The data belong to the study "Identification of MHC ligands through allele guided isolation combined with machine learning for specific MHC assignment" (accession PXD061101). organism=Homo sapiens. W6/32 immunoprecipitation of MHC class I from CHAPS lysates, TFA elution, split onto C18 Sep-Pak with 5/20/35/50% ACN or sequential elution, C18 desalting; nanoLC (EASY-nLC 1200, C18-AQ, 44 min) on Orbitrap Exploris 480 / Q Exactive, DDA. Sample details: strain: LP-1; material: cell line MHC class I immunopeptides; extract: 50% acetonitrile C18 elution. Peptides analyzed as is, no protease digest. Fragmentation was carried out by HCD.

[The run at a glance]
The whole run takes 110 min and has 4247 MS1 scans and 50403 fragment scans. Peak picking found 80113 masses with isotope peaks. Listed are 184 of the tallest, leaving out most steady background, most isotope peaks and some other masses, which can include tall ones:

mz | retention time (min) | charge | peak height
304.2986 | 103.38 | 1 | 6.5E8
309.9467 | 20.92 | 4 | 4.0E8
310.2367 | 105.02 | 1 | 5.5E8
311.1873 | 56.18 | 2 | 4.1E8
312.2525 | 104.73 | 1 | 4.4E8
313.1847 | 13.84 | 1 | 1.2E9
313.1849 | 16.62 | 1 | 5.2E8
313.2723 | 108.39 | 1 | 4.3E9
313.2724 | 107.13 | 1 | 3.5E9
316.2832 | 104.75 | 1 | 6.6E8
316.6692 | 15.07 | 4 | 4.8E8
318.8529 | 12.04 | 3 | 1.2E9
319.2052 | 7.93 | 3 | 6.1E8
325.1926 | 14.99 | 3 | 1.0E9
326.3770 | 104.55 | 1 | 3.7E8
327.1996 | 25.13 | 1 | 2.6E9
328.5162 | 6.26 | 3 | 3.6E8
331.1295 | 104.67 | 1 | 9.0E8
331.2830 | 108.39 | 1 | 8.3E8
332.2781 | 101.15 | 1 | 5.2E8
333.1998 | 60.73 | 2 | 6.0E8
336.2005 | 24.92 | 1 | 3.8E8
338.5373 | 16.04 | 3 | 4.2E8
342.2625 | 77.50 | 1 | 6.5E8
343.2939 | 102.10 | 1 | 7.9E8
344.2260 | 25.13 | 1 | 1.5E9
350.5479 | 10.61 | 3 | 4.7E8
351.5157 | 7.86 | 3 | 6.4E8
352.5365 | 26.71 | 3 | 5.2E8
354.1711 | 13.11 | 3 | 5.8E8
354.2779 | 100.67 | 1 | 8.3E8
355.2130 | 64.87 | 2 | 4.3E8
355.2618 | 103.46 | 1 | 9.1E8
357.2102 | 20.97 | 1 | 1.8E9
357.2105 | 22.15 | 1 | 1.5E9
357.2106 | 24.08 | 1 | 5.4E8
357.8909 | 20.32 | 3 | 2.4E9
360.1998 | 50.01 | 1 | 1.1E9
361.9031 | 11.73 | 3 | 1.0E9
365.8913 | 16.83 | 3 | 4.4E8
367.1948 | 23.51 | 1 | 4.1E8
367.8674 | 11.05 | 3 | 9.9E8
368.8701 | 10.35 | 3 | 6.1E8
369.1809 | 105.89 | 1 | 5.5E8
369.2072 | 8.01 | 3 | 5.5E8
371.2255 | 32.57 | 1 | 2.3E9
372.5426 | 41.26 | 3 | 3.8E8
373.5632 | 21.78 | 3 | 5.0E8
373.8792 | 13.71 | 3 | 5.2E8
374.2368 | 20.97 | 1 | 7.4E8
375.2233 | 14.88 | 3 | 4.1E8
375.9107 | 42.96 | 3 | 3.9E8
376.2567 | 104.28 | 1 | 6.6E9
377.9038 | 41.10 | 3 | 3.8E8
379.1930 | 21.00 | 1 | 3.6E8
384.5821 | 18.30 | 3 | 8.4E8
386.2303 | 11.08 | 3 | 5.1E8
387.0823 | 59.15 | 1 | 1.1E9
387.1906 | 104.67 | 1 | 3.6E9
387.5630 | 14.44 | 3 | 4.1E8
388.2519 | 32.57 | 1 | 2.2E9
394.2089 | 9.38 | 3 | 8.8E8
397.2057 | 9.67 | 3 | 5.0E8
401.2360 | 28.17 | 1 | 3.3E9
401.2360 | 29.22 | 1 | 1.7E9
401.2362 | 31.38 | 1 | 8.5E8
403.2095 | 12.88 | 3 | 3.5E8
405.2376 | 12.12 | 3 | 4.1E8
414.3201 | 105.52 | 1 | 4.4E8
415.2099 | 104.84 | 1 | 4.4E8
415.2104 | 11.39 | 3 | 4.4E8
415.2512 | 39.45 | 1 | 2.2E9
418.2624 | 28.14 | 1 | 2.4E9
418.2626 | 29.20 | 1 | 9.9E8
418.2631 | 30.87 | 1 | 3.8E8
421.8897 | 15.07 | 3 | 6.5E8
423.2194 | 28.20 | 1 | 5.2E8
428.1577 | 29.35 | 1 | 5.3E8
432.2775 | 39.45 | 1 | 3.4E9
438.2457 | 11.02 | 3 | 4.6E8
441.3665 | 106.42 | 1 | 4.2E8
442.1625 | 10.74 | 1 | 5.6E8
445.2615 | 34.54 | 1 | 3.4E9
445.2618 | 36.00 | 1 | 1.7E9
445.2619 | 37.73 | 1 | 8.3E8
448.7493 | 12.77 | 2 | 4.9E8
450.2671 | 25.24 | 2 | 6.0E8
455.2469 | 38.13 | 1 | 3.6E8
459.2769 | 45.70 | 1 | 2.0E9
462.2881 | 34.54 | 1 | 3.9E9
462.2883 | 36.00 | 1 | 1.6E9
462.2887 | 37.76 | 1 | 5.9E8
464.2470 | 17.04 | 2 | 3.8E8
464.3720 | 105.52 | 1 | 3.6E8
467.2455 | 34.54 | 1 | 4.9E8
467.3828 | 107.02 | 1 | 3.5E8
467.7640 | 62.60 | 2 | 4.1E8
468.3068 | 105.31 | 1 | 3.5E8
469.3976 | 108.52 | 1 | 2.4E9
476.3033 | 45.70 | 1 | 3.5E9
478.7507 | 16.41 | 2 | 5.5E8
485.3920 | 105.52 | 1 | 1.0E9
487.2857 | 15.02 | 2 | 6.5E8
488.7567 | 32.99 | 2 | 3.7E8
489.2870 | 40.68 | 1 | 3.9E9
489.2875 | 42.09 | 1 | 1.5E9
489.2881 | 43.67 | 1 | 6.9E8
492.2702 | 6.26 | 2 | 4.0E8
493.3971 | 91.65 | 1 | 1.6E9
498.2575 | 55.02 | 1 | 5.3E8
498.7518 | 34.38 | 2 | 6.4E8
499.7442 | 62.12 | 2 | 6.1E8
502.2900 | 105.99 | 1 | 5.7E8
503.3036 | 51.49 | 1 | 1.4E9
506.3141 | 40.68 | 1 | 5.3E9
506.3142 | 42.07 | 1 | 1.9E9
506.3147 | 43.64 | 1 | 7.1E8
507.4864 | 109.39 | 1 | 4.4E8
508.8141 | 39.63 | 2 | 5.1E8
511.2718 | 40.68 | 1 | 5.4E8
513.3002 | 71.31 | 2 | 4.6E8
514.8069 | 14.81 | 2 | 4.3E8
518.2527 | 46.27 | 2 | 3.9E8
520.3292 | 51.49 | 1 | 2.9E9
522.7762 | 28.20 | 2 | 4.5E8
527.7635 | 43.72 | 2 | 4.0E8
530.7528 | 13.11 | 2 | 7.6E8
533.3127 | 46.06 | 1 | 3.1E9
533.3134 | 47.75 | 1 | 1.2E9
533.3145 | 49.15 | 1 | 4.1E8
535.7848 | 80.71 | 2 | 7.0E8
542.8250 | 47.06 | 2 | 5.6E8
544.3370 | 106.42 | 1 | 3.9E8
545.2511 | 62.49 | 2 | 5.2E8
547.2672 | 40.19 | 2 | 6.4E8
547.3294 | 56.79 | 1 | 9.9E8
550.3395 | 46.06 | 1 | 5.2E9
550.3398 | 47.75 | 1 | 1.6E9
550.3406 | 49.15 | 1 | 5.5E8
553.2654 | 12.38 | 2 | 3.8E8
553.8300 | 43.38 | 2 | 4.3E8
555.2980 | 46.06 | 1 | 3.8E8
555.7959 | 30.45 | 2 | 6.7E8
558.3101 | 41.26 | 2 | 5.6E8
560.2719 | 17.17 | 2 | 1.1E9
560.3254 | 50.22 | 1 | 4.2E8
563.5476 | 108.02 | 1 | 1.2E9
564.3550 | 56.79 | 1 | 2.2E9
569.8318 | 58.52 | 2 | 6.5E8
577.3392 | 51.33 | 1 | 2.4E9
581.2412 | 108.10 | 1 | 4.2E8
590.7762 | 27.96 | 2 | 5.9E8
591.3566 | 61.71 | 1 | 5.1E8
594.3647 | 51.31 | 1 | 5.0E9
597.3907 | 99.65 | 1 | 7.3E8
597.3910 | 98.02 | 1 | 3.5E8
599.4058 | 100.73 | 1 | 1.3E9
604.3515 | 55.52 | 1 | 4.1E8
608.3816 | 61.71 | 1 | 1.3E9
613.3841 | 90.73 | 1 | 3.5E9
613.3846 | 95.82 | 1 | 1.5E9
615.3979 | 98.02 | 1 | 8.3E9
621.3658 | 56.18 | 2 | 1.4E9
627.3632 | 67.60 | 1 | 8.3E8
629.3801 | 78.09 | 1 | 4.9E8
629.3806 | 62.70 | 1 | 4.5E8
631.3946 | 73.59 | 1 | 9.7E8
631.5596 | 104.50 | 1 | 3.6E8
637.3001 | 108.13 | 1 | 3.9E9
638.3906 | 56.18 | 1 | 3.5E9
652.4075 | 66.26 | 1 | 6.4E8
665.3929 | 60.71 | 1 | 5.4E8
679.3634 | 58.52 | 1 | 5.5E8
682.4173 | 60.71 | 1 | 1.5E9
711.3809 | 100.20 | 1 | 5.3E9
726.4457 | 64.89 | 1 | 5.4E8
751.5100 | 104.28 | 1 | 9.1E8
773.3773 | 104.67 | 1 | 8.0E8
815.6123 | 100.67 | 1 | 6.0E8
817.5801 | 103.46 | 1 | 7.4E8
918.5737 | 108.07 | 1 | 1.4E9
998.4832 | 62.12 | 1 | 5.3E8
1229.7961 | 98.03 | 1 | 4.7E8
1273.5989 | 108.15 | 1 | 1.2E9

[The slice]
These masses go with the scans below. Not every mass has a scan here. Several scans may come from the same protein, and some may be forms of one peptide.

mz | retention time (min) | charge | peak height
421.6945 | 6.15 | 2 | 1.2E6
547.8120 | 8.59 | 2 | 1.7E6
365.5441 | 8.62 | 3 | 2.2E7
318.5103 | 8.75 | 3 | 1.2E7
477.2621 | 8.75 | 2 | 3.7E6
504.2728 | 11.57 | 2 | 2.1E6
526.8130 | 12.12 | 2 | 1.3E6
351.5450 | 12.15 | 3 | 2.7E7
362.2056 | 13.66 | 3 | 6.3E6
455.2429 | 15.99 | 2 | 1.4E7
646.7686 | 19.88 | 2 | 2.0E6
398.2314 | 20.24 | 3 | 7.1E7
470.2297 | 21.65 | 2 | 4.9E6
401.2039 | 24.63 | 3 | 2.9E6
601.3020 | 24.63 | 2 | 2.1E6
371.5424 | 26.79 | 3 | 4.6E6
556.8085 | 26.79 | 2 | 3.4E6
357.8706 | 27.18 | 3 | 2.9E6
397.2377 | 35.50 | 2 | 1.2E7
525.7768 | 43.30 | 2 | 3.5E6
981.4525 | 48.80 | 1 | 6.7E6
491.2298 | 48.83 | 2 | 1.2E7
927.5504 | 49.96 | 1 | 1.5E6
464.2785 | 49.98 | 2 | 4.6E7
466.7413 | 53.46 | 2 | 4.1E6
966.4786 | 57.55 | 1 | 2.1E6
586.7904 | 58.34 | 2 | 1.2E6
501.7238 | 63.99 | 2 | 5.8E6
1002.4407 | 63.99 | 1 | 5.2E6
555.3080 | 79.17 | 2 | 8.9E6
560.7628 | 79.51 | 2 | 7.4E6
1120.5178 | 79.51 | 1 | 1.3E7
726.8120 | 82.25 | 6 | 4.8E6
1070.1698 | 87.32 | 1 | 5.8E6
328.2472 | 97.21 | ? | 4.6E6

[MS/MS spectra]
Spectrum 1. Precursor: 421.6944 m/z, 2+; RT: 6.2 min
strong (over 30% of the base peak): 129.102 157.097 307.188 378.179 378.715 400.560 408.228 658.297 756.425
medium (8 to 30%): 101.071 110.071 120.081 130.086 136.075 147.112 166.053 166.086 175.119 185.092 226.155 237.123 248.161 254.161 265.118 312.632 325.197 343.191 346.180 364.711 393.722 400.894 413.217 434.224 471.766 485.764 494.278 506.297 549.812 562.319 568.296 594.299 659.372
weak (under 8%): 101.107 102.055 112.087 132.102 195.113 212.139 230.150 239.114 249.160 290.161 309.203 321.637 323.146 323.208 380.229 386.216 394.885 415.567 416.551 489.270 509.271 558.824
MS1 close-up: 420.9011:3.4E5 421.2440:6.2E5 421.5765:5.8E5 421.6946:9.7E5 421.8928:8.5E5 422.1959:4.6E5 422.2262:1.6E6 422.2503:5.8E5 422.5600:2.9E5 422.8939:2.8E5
Peak assignments: y_1 (132.102), y_7 (658.297), y_8²⁺ (378.179), b_2 (185.092), y_7-CH4SO (594.299), y_8-CH4SO²⁺ (346.180), a_2 (157.097), Imm-H (110.071)
Best hit: SPGGAHGM(ox)L
Confidence in the match: fairly confident

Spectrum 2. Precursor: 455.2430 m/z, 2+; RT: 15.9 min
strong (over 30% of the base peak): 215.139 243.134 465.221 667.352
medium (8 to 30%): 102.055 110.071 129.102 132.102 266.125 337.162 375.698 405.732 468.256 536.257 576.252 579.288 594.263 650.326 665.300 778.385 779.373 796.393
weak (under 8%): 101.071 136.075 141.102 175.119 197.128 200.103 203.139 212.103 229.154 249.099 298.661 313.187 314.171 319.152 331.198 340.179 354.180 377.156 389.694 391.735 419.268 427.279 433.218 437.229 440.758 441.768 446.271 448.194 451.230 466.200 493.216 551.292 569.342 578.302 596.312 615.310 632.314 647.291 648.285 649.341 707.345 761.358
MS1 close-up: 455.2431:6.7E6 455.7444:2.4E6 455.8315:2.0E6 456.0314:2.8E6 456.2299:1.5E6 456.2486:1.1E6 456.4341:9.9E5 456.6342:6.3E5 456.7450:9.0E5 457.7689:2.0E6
Peak assignments: y_1 (132.102), y_2 (203.139), y_3 (331.198), y_4 (468.256), y_5 (596.312), y_5²⁺ (298.661), y_6 (667.352), y_7 (796.393), b_2 (243.134), b_3 (314.171), b_5 (579.288), b_6 (707.345), b_6²⁺ (354.180), b_7 (778.385), b_7²⁺ (389.694), y_3-H2O (313.187), y_4-NH3 (451.230), y_6-NH3 (650.326), y_7-NH3 (779.373), b_7-NH3 (761.358), a_2 (215.139), a_5 (551.292), AQ internal (200.103), QH internal (266.125), AQH internal (337.162), AQHQ internal (465.221), Imm-Q (101.071), Imm-E (102.055), Imm-H (110.071)
Best hit: LEAQHQAL
Confidence in the match: confident

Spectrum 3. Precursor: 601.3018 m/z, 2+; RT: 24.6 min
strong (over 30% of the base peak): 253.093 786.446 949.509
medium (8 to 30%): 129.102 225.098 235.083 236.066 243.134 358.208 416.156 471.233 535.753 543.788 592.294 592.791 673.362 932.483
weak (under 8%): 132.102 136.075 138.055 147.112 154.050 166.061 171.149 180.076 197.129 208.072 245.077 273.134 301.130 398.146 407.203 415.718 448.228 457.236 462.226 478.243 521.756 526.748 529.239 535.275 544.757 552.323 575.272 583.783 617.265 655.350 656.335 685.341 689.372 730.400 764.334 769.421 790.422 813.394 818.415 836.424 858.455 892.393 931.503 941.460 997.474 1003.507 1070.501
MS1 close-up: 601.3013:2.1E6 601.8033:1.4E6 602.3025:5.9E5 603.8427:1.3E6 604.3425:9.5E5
Peak assignments: y_1 (132.102), y_5 (673.362), y_6 (786.446), y_7 (949.509), y_8²⁺ (543.788), b_2 (253.093), b_3 (416.156), b_4 (529.239), b_5 (685.341), b_6 (813.394), b_6²⁺ (407.203), b_7 (941.460), b_7²⁺ (471.233), b_8 (1070.501), b_8²⁺ (535.753), y_2-H2O (243.134), y_5-H2O (655.350), y_5-NH3 (656.335), y_6-NH3 (769.421), y_7-H2O (931.503), y_7-NH3 (932.483), y_8-NH3²⁺ (535.275), b_2-H2O (235.083), b_3-H2O (398.146), b_7-H2O²⁺ (462.226), b_8-H2O²⁺ (526.748), a_2 (225.098), precursor-H2O²⁺ (592.294), precursor-NH3²⁺ (592.791), HY-CO internal (273.134), HY internal (301.130), Imm-Y (136.075)
Best hit: DHYLRQQEI
Confidence in the match: confident

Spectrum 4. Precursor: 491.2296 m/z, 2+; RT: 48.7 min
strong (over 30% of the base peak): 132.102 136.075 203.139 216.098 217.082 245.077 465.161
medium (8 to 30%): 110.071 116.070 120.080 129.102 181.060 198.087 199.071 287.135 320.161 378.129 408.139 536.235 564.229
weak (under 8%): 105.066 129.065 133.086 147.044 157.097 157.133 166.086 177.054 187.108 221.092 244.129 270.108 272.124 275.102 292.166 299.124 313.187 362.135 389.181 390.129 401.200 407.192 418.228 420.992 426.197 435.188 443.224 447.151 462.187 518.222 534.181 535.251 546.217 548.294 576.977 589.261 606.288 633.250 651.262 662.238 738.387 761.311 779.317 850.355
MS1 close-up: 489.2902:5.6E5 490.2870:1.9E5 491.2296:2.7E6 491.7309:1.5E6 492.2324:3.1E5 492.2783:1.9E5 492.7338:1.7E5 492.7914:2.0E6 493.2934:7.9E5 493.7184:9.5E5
Peak assignments: y_1 (132.102), y_2 (203.139), y_4 (418.228), b_2 (245.077), b_3 (408.139), b_4 (465.161), b_5 (564.229), b_6 (651.262), b_7 (779.317), b_8 (850.355), y_3-H2O (313.187), y_4-NH3 (401.200), b_3-H2O (390.129), b_4-H2O (447.151), b_5-H2O (546.217), b_6-H2O (633.250), b_7-H2O (761.311), a_2 (217.082), a_5 (536.235), GV-CO internal (129.102), GV internal (157.097), VS internal (187.108), SQ-H2O internal (198.087), SQ internal (216.098), YG internal (221.092), GVS internal (244.129), SQA internal (287.135), YGV internal (320.161), YGVS internal (407.192), Imm-Y (136.075)
Best hit: DEYGVSQAL
Confidence in the match: confident

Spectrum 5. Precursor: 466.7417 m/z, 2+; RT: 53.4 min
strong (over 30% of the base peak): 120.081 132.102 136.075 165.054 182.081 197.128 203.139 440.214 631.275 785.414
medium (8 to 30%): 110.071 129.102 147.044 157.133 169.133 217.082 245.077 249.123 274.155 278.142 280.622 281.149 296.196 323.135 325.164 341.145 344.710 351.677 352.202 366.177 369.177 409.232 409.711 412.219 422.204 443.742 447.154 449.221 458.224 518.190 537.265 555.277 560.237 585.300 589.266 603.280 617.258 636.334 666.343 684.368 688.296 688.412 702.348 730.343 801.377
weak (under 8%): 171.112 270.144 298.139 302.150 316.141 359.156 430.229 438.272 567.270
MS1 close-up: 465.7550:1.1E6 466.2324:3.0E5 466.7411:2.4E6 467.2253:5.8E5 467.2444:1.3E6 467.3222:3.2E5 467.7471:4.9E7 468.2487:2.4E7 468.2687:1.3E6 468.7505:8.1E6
Peak assignments: y_1 (132.102), y_2 (203.139), b_5 (560.237), b_6 (631.275), b_7 (730.343), b_8 (801.377), b_7-CH4SO (666.343), a_6 (603.280), a_7 (702.348), precursor-NH3²⁺ (458.224), PSDM(ox) internal (447.154), PSDM(ox)A internal (518.190), PSDM(ox)AV internal (617.258)
Best hit: LPSDM(ox)AVAL
Confidence in the match: leaning

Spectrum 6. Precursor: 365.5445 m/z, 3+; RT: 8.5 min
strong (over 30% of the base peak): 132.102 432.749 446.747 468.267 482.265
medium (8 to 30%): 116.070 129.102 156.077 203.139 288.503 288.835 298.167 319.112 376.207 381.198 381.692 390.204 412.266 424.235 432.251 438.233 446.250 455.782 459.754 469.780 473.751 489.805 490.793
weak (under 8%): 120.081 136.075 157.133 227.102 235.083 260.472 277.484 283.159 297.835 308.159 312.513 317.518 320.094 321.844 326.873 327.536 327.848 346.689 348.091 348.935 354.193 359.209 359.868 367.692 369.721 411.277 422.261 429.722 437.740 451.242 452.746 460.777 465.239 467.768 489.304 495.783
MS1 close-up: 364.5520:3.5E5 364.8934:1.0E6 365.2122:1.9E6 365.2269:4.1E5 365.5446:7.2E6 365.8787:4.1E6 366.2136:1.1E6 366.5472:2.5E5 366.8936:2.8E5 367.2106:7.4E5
Peak assignments: y_1 (132.102), y_2 (203.139), y_7²⁺ (422.261), y_8²⁺ (490.793), b_5²⁺ (346.689), b_6²⁺ (390.204), b_7²⁺ (446.747), b_8²⁺ (482.265), b_2-NH3 (235.083), b_6-H2O²⁺ (381.198), b_6-NH3²⁺ (381.692), b_7-H2O²⁺ (437.740), b_7-NH3²⁺ (438.233), b_8-NH3²⁺ (473.751), precursor-NH3³⁺ (359.868)
Best hit: NHRQRSLAL
Confidence in the match: confident

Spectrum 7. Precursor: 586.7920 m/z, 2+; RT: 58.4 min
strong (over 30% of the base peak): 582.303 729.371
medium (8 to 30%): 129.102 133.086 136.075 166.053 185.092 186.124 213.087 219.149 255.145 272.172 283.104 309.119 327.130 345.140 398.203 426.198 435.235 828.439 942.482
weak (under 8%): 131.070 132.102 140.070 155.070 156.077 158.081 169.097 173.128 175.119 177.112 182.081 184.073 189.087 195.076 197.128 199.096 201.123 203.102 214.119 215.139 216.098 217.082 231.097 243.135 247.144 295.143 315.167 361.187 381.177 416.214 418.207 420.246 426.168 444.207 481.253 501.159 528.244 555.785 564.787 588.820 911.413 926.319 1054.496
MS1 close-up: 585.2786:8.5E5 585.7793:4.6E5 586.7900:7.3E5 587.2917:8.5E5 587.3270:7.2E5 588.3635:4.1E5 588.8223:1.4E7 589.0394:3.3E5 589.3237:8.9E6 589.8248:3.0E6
Peak assignments: y_1 (175.119), y_2 (272.172), y_3 (435.235), y_4 (582.303), y_5 (729.371), y_6 (828.439), y_7 (942.482), b_2 (231.097), b_3 (345.140), b_4 (444.207), y_2-NH3 (255.145), y_3-NH3 (418.207), b_2-H2O (213.087), b_3-H2O (327.130), b_4-H2O (426.198), a_2 (203.102), a_4 (416.214), NV-CO internal (186.124), NV internal (214.119), TN internal (216.098), VF-CO internal (219.149), VF internal (247.144), FF internal (295.143), TNV internal (315.167), NVF internal (361.187), Imm-Y (136.075)
Best hit: ETNVFFYPR
Confidence in the match: confident

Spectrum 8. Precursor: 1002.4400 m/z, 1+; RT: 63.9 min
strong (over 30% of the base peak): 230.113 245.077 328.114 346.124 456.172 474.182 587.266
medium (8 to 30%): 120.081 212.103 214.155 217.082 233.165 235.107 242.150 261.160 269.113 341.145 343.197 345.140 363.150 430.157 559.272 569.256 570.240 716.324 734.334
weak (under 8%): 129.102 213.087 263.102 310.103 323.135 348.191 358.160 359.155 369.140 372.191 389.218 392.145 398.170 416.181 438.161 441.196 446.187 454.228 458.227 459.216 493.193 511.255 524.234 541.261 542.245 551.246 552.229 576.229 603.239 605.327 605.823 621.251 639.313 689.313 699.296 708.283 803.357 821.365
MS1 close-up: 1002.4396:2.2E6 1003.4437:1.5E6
Peak assignments: y_2 (269.113), y_3 (416.181), b_2 (245.077), b_3 (346.124), b_4 (474.182), b_5 (587.266), b_6 (734.334), b_7 (821.365), y_3-H2O (398.170), y_4-H2O (511.255), y_5-H2O (639.313), b_4-H2O (456.172), b_5-H2O (569.256), b_5-NH3 (570.240), b_6-H2O (716.324), b_7-H2O (803.357), a_2 (217.082), a_4 (446.187), a_5 (559.272), TQ-H2O internal (212.103), QI-CO internal (214.155), TQ internal (230.113), IF-CO internal (233.165), FS internal (235.107), QI internal (242.150), IF internal (261.160), ETQ-H2O internal (341.145), TQI internal (343.197), IFS internal (348.191), ETQ internal (359.155), QIF internal (389.218), Imm-F (120.081)
Best hit: DETQIFSY
Confidence in the match: confident

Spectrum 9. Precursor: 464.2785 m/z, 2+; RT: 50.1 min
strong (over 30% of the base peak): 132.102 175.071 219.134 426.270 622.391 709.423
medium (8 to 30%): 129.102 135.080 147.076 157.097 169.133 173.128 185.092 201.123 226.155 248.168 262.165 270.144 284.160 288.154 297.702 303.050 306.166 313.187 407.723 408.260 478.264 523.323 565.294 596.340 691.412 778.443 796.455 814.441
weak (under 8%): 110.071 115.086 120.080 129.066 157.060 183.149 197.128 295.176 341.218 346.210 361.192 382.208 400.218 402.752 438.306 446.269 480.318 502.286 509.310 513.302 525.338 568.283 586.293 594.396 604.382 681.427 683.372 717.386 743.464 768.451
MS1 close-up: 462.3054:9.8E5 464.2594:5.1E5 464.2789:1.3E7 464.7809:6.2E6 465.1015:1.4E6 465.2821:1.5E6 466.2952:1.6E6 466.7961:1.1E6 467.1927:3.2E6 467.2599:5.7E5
Peak assignments: y_1 (132.102), y_2 (219.134), y_3 (306.166), y_5 (502.286), y_7 (743.464), b_2 (185.092), b_3 (313.187), b_4 (426.270), b_5 (523.323), b_5²⁺ (262.165), b_6 (622.391), b_7 (709.423), b_8 (796.455), y_2-H2O (201.123), y_3-H2O (288.154), b_3-H2O (295.176), b_4-H2O (408.260), b_6-H2O (604.382), b_7-H2O (691.412), b_7-H2O²⁺ (346.210), b_8-H2O (778.443), a_2 (157.097), a_6 (594.396), a_7 (681.427), SS-CO internal (147.076), SS-H2O internal (157.060), PV-CO internal (169.133), SS internal (175.071), PV internal (197.128), PK internal (226.155), PVS internal (284.160), KLPV internal (438.306)
Best hit: SPKLPVSSL
Confidence in the match: confident

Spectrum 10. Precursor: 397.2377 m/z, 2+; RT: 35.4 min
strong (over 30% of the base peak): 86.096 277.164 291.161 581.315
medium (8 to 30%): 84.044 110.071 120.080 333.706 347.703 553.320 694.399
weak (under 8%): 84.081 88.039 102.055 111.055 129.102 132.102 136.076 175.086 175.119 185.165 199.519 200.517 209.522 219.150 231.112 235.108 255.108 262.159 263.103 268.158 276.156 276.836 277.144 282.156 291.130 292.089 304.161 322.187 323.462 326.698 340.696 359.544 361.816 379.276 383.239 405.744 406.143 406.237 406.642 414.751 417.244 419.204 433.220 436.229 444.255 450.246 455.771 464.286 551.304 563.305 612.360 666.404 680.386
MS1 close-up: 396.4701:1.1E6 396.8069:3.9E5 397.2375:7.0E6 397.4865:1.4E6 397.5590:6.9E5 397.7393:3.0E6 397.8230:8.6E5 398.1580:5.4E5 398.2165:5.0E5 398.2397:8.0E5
Peak assignments: y_5 (444.255), y_6 (581.315), y_6²⁺ (291.161), y_7 (680.386), y_7²⁺ (340.696), y_1-NH3 (129.102), y_6-H2O (563.305), y_6-H2O²⁺ (282.156), a_2 (185.165), Imm-K-NH3 (84.081), Imm-L/I (86.096), Imm-H (110.071)
Best hit: LVHSGPGK-(amid)
Confidence in the match: doubtful

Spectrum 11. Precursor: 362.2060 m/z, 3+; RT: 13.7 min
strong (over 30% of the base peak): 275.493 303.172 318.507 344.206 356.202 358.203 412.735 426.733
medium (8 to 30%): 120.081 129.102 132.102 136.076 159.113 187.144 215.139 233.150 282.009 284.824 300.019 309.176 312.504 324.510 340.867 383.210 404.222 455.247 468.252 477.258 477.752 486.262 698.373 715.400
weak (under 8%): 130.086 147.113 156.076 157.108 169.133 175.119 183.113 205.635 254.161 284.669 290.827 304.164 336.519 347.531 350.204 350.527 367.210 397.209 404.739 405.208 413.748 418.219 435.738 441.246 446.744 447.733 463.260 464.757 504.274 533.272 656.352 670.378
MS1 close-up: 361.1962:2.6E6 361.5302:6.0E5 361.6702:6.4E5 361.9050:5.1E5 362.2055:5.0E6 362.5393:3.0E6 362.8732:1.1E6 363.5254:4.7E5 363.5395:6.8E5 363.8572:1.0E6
Peak assignments: y_1 (132.102), y_2 (233.150), y_8²⁺ (464.757), b_2 (254.161), b_3²⁺ (205.635), b_5²⁺ (284.669), b_6 (715.400), b_6²⁺ (358.203), b_7²⁺ (426.733), b_8²⁺ (477.258), y_2-H2O (215.139), b_6-NH3 (698.373), b_7-NH3²⁺ (418.219), b_8-H2O²⁺ (468.252), precursor-H2O³⁺ (356.202), Imm-F (120.081)
Best hit: RPRASFHTI
Confidence in the match: confident

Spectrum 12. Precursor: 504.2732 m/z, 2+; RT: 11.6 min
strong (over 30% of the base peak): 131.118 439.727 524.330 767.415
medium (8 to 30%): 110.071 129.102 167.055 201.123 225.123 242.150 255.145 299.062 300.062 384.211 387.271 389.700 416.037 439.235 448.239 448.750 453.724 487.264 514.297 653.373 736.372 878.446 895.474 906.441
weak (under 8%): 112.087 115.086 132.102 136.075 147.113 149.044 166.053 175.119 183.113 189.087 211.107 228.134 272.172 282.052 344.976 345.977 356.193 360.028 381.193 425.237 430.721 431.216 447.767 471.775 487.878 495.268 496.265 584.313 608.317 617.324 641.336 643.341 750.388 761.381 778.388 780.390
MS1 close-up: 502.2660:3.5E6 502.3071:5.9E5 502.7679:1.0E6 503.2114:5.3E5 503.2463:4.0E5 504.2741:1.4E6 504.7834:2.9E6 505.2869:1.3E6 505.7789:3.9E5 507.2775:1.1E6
Peak assignments: y_1 (175.119), y_2 (272.172), y_4 (487.264), y_5 (584.313), y_6 (641.336), y_8²⁺ (448.750), b_2 (211.107), b_6 (608.317), b_7 (736.372), y_2-NH3 (255.145), a_2 (183.113), precursor-H2O²⁺ (495.268), Imm-R-NH3 (112.087)
Best hit: (pyro)-QVRGPSQPR
Confidence in the match: fairly confident

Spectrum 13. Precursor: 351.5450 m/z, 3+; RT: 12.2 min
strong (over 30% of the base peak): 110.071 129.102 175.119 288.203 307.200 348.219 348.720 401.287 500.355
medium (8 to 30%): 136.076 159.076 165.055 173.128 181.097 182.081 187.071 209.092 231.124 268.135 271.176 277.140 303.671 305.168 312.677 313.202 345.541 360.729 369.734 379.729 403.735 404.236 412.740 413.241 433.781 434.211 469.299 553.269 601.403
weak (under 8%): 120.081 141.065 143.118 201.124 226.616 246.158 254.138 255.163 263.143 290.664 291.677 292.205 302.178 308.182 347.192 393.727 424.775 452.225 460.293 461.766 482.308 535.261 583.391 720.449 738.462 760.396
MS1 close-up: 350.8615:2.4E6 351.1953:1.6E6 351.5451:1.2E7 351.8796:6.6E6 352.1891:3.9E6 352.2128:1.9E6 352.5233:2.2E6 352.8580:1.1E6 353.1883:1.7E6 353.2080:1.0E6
Peak assignments: y_1 (175.119), y_2 (288.203), y_3 (401.287), y_4 (500.355), y_5 (601.403), y_6 (738.462), y_6²⁺ (369.734), y_7²⁺ (433.781), y_8²⁺ (469.299), y_8³⁺ (313.202), b_2 (187.071), b_4 (452.225), b_4²⁺ (226.616), b_5 (553.269), b_5²⁺ (277.140), y_2-NH3 (271.176), y_5-H2O (583.391), y_6-H2O (720.449), y_6-H2O²⁺ (360.729), y_7-H2O²⁺ (424.775), y_8-H2O²⁺ (460.293), b_4-H2O (434.211), b_5-H2O (535.261), b_5-H2O²⁺ (268.135), a_2 (159.076), precursor-H2O³⁺ (345.541), TV-CO internal (173.128), TV internal (201.124), Imm-H (110.071)
Best hit: DAKHTVILR
Confidence in the match: confident

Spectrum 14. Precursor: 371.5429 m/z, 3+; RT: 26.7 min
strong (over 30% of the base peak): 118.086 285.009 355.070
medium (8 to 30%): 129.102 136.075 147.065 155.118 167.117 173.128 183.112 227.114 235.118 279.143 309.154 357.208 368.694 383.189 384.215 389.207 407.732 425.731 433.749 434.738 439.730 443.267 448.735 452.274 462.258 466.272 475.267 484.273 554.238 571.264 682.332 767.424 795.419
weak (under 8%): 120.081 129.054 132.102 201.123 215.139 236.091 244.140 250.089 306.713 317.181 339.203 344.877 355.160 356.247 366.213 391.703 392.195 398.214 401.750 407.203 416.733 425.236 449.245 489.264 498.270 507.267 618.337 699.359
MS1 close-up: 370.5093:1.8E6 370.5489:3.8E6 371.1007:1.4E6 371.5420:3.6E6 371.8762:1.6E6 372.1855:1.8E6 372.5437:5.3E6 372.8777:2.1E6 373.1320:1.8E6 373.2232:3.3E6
Peak assignments: y_1 (118.086), b_2 (244.140), b_3 (407.203), b_4 (554.238), b_5 (682.332), b_6 (795.419), b_6²⁺ (398.214), b_7²⁺ (448.735), b_8²⁺ (498.270), b_2-NH3 (227.114), b_5-CH4SO (618.337), b_6-H2O²⁺ (389.207), b_7-H2O²⁺ (439.730), b_8-H2O²⁺ (489.264), a_6 (767.424), Imm-Y (136.075)
Best hit: SRYM(ox)KLTVV
Confidence in the match: confident

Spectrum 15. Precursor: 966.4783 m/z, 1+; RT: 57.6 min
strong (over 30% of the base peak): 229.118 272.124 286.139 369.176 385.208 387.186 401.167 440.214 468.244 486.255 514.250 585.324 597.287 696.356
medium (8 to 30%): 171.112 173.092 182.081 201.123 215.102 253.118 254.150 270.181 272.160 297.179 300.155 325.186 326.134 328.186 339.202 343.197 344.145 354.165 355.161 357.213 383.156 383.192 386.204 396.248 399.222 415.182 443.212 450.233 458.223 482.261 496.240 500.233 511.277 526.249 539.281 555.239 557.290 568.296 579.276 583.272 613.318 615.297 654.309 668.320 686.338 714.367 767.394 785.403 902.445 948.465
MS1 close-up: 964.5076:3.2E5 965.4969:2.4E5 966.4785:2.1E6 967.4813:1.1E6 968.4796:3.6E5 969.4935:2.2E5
Peak assignments: b_2 (229.118), b_3 (344.145), b_4 (401.167), b_5 (514.250), b_6 (615.297), b_7 (686.338), b_4-H2O (383.156), b_5-H2O (496.240), b_6-H2O (597.287), b_7-H2O (668.320), a_2 (201.123), a_5 (486.255), precursor-H2O (948.465), GLT-H2O internal (254.150), VDG internal (272.124), GLT internal (272.160), DGL internal (286.139), GLTA internal (343.197), VDGL internal (385.208), DGLT internal (387.186)
Best hit: EVDGLTAYV
Confidence in the match: tentative
Runners-up: VEVDGLTAY - doubtful

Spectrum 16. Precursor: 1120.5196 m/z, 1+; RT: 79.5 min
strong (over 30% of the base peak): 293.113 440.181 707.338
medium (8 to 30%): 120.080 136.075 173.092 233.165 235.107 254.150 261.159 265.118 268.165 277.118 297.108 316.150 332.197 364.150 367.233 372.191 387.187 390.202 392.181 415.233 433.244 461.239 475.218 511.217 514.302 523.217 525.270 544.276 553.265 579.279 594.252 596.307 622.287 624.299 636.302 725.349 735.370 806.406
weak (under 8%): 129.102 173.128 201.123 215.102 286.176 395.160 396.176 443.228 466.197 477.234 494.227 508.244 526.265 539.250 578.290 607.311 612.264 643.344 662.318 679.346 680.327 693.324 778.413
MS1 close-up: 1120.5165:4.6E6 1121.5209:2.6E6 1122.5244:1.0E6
Peak assignments: y_2 (297.108), y_3 (396.176), b_2 (293.113), b_3 (440.181), b_4 (553.265), b_5 (624.299), b_6 (725.349), b_6-H2O (707.338), b_7-H2O (806.406), a_2 (265.118), a_4 (525.270), a_5 (596.307), AT internal (173.092), TV-CO internal (173.128), TV internal (201.123), VD internal (215.102), FL-CO internal (233.165), FL internal (261.159), LAT-H2O internal (268.165), EF internal (277.118), LAT internal (286.176), TVD internal (316.150), FLA internal (332.197), EFL-H2O internal (372.191), ATVD internal (387.187), EFL internal (390.202), FLAT internal (433.244), EFLA internal (461.239), Imm-F (120.080), Imm-Y (136.075)
Best hit: YEFLATVDY
Confidence in the match: confident

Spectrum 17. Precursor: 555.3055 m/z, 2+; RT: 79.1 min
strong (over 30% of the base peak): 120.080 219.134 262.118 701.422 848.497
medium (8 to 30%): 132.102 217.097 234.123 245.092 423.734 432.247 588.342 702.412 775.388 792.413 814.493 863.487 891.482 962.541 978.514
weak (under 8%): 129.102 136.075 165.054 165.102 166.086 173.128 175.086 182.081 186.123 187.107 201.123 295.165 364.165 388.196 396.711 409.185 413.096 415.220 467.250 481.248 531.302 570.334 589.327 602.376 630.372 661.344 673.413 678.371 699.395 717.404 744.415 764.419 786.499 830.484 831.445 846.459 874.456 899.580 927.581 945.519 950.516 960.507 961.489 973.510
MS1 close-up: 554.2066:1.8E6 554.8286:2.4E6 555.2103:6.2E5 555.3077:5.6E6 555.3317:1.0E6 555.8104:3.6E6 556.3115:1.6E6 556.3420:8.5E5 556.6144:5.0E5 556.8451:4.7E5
Peak assignments: y_1 (132.102), y_2 (219.134), y_4 (432.247), y_5 (588.342), y_7 (848.497), y_8 (962.541), b_2 (262.118), b_3 (409.185), b_5 (678.371), b_6 (792.413), b_6²⁺ (396.711), b_7 (891.482), b_8 (978.514), y_2-H2O (201.123), y_4-NH3 (415.220), y_5-H2O (570.334), y_7-H2O (830.484), y_8-NH3 (945.519), b_2-NH3 (245.092), b_5-NH3 (661.344), b_6-NH3 (775.388), b_6-NH3²⁺ (388.196), b_7-NH3 (874.456), b_8-H2O (960.507), b_8-NH3 (961.489), b_8-NH3²⁺ (481.248), a_2 (234.123), a_6 (764.419), a_7 (863.487), a_8 (950.516), VS internal (187.107), NFLR internal (531.302), Imm-F (120.080)
Best hit: FNFLRNVSL
Confidence in the match: fairly confident

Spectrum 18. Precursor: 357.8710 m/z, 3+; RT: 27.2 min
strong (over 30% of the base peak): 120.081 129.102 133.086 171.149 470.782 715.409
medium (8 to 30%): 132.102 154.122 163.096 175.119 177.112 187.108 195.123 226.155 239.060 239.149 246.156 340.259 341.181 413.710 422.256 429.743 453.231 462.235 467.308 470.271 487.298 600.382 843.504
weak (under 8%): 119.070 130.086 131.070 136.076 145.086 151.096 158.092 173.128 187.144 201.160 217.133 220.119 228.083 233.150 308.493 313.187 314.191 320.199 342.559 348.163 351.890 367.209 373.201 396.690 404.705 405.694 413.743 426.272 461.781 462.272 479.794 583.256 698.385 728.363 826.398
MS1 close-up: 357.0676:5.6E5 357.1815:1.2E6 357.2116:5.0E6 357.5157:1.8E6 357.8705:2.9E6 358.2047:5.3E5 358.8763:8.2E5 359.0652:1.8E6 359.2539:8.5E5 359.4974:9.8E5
Peak assignments: y_1 (175.119), y_2 (246.156), y_4 (487.298), y_5 (600.382), y_6 (715.409), y_7 (843.504), y_7²⁺ (422.256), y_8²⁺ (470.782), y_8³⁺ (314.191), y_1-NH3 (158.092), y_4-NH3 (470.271), y_6-NH3 (698.385), y_7-NH3²⁺ (413.743), y_8-H2O²⁺ (461.781), y_8-NH3²⁺ (462.272), QLA internal (313.187), PKD internal (341.181), IQLA internal (426.272)
Best hit: MPKDIQLAR
Confidence in the match: confident

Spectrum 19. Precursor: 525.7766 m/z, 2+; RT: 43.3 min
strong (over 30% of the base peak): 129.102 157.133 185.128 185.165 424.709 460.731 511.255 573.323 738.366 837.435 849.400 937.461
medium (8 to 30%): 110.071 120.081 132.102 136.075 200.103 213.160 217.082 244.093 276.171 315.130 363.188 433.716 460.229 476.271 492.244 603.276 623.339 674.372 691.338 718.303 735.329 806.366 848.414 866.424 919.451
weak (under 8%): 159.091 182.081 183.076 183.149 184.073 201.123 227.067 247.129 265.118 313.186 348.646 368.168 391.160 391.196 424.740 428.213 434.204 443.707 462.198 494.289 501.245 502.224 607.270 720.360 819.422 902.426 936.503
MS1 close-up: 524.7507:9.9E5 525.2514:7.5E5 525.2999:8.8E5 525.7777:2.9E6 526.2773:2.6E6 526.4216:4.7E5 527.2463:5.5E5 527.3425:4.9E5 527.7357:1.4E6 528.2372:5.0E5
Peak assignments: y_1 (132.102), y_2 (247.129), y_4 (476.271), y_5 (623.339), y_6 (738.366), y_7 (866.424), y_7²⁺ (433.716), y_8 (937.461), b_2 (185.128), b_3 (313.186), b_4 (428.213), b_8 (919.451), b_8²⁺ (460.229), y_6-H2O (720.360), y_7-H2O (848.414), y_7-NH3 (849.400), y_7-H2O²⁺ (424.709), b_8-NH3 (902.426), a_2 (157.133), AQ internal (200.103), TD internal (217.082), QD internal (244.093), FK internal (276.171), AQD internal (315.130), QDF internal (391.160), DFK internal (391.196), AQDF internal (462.198), DFKT internal (492.244), Imm-F (120.081)
Best hit: IAQDFKTDL
Confidence in the match: confident

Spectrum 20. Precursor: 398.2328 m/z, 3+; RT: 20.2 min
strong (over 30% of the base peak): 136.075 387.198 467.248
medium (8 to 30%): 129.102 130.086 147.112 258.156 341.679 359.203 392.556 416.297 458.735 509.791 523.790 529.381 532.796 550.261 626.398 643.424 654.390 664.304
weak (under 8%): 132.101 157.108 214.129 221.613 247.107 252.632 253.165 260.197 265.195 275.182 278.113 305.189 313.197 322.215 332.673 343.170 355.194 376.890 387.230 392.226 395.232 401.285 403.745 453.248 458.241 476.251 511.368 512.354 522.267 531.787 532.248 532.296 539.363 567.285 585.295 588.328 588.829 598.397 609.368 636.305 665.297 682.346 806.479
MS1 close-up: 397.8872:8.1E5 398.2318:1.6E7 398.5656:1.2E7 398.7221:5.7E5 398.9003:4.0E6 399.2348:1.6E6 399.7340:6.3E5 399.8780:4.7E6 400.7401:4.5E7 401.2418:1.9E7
Peak assignments: y_1 (147.112), y_2 (260.197), y_3 (416.297), y_4 (529.381), y_4²⁺ (265.195), y_5 (643.424), y_5²⁺ (322.215), y_6 (806.479), y_6²⁺ (403.745), b_2 (258.156), b_3 (387.198), b_4 (550.261), b_5 (664.304), b_7²⁺ (467.248), b_8²⁺ (523.790), y_1-H2O (129.102), y_1-NH3 (130.086), y_4-H2O (511.368), y_4-NH3 (512.354), y_5-NH3 (626.398), y_6-NH3²⁺ (395.232), y_8-H2O²⁺ (509.791), b_4-H2O (532.248), b_7-H2O²⁺ (458.241), b_7-NH3²⁺ (458.735), a_3 (359.203), a_4 (522.267), a_5 (636.305), precursor-H2O³⁺ (392.226), precursor-NH3³⁺ (392.556), YN internal (278.113), Imm-Y (136.075)
Best hit: RTEYNLRLK
Confidence in the match: confident

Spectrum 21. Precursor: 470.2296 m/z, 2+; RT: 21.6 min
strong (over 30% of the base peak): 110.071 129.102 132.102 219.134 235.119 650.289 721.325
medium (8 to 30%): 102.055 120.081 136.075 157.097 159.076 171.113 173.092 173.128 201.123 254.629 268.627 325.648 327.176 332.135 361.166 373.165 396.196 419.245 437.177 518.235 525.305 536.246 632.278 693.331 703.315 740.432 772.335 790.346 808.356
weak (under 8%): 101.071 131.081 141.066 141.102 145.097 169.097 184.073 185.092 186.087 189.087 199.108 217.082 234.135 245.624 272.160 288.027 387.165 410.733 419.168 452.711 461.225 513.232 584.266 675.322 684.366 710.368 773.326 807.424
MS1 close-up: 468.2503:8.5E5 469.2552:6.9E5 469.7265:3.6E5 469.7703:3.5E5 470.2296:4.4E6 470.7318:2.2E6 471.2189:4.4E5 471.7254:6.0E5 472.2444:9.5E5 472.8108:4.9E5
Peak assignments: y_1 (132.102), y_2 (219.134), b_2 (235.119), b_4 (437.177), b_5 (536.246), b_5²⁺ (268.627), b_6 (650.289), b_6²⁺ (325.648), b_7 (721.325), b_7²⁺ (361.166), b_8 (808.356), y_2-H2O (201.123), y_3-H2O (272.160), b_3-H2O (332.135), b_4-H2O (419.168), b_5-H2O (518.235), b_6-H2O (632.278), b_7-H2O (703.315), b_8-H2O (790.346), a_7 (693.331), precursor-H2O²⁺ (461.225), AS-CO internal (131.081), AS-H2O internal (141.066), AS internal (159.076), NA internal (186.087), PDSVN internal (513.232), PDSVNA internal (584.266), Imm-H (110.071)
Best hit: HPDSVNASL
Confidence in the match: confident

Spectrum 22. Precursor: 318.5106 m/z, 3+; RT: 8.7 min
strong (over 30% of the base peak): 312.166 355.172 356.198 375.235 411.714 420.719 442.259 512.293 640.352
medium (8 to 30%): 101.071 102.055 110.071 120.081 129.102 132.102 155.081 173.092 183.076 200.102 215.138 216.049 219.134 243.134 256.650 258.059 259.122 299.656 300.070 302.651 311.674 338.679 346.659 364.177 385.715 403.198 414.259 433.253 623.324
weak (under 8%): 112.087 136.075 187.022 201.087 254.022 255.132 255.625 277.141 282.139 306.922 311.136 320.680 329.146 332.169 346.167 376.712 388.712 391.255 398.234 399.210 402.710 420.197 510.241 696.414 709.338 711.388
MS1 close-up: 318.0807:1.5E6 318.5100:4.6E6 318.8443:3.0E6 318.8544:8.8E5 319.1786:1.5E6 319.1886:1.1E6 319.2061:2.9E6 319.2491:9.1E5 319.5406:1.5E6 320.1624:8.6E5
Peak assignments: y_1 (132.102), y_2 (219.134), y_3 (375.235), y_4 (512.293), y_4²⁺ (256.650), y_5 (640.352), y_5²⁺ (320.680), y_6 (711.388), y_6²⁺ (356.198), y_7²⁺ (420.719), b_2 (243.134), b_7²⁺ (411.714), y_5-NH3 (623.324), y_5-H2O²⁺ (311.674), y_5-NH3²⁺ (312.166), b_7-H2O²⁺ (402.710), b_7-NH3²⁺ (403.198), a_2 (215.138), EA-CO internal (173.092), EA-H2O internal (183.076), AQ internal (200.102), EA internal (201.087), EAQ-H2O internal (311.136), EAQ internal (329.146), Imm-Q (101.071), Imm-E (102.055), Imm-H (110.071), Imm-R-NH3 (112.087)
Best hit: LEAQHRSL
Confidence in the match: confident

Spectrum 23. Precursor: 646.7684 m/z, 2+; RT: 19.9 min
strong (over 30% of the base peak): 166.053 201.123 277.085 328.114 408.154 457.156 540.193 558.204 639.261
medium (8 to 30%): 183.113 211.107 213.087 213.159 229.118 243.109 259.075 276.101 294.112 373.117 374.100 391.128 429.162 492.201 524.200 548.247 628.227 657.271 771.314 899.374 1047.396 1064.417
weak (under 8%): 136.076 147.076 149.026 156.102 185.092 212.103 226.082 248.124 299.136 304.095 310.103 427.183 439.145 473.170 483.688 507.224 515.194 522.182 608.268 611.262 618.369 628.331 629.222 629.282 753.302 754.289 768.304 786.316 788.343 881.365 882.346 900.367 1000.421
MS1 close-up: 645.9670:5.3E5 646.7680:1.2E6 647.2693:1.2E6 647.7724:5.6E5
Peak assignments: y_1 (166.053), y_2 (294.112), y_3 (408.154), y_4 (507.224), y_5 (608.268), y_9 (1064.417), b_2 (229.118), b_7 (786.316), y_2-H2O (276.101), y_2-NH3 (277.085), y_3-NH3 (391.128), y_7-CH4SO (788.343), y_9-CH4SO (1000.421), y_9-NH3 (1047.396), b_2-H2O (211.107), b_7-H2O (768.304), a_2 (201.123), PD-CO internal (185.092), PD internal (213.087), NQ internal (243.109), PDD internal (328.114), VPDD internal (427.183), PDDE internal (457.156), PDDET internal (558.204), PDDETV internal (657.271)
Best hit: EVPDDETVNQM(ox)
Confidence in the match: confident

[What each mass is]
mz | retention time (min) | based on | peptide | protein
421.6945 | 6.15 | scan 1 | SPGGAHGM(ox)L | ARID3A
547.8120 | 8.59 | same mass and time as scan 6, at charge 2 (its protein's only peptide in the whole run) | NHRQRSLAL | SLCO4C1 (rests on one peptide)
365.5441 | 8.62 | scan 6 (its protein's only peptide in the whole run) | NHRQRSLAL | SLCO4C1 (rests on one peptide)
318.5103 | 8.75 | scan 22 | LEAQHRSL | TTC17
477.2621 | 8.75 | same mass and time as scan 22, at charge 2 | LEAQHRSL | TTC17
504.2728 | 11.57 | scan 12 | (pyro)-QVRGPSQPR | OTUD5
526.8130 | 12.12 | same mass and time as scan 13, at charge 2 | DAKHTVILR | SNTB1
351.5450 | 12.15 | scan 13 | DAKHTVILR | SNTB1
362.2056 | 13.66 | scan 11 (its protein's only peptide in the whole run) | RPRASFHTI | EAF1 (rests on one peptide)
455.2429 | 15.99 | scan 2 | LEAQHQAL | PLEC
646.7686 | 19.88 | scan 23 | EVPDDETVNQM(ox) | SMARCA4
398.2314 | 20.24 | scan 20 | RTEYNLRLK | PLEC
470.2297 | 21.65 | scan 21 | HPDSVNASL | ARHGAP11A
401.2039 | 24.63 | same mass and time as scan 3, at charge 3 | DHYLRQQEI | TTC17
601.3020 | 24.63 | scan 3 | DHYLRQQEI | TTC17
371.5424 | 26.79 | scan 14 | SRYM(ox)KLTVV | SEC24C
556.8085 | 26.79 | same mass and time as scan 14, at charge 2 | SRYM(ox)KLTVV | SEC24C
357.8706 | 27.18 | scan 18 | MPKDIQLAR | H3C1 (or a close relative)
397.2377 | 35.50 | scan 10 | LVHSGPGK-(amid) (only a guess) | SNTB1, if the peptide is right
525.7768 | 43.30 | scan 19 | IAQDFKTDL | H3C1 (or a close relative)
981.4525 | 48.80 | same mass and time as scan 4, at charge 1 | DEYGVSQAL | SMARCA4
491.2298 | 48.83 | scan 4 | DEYGVSQAL | SMARCA4
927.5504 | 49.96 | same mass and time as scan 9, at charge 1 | SPKLPVSSL | ARID3A
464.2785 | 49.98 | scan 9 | SPKLPVSSL | ARID3A
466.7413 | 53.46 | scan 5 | LPSDM(ox)AVAL (uncertain) | PLEC, if the peptide is right
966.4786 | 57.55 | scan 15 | EVDGLTAYV (uncertain) | -
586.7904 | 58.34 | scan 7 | ETNVFFYPR | SEC24C
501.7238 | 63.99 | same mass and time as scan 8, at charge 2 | DETQIFSY | NIFK
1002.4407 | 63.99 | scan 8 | DETQIFSY | NIFK
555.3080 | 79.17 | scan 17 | FNFLRNVSL | ARHGAP11A (or a close relative)
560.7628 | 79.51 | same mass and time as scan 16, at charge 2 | YEFLATVDY | SEC24C
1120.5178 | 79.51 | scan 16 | YEFLATVDY | SEC24C
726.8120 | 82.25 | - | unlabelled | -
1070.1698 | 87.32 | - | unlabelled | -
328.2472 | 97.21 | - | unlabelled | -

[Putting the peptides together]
- Scans 1 and 9: 2 peptides of AT-rich interactive domain-containing protein 3A (ARID3A, Q99856). These scans cover residues 362-370 and 372-380 of its 593 residues.
- Scans 2 and 20: 2 peptides of Plectin (PLEC, Q15149). These scans cover residues 622-630 and 1009-1016 of its 4684 residues. Scan 5 may belong here too.
- Scans 3 and 22: 2 peptides of Tetratricopeptide repeat protein 17 (TTC17, Q96AE7). These scans cover residues 348-355 and 370-378 of its 1141 residues.
- Scans 4 and 23: 2 peptides of SWI/SNF-related matrix-associated actin-dependent regulator of chromatin subfamily A member 4 (SMARCA4, P51532). These scans cover residues 716-724 and 1295-1305 of its 1647 residues.
- Scans 7, 14 and 16: 3 peptides of Protein transport protein Sec24C (SEC24C, P53992). These scans cover residues 484-492, 942-950 and 1044-1052 of its 1094 residues.
- Scans 17 and 21: 2 peptides of Rho GTPase-activating protein 11A (ARHGAP11A, Q6P4F7). These scans cover residues 175-183 and 934-942 of its 1023 residues. 1 of the peptides could also come from a close relative.
- Scans 18 and 19: 2 peptides of Histone H3.1 (H3C1, P68431). These scans cover residues 75-83 and 121-129 of its 136 residues. Each could also come from a close relative.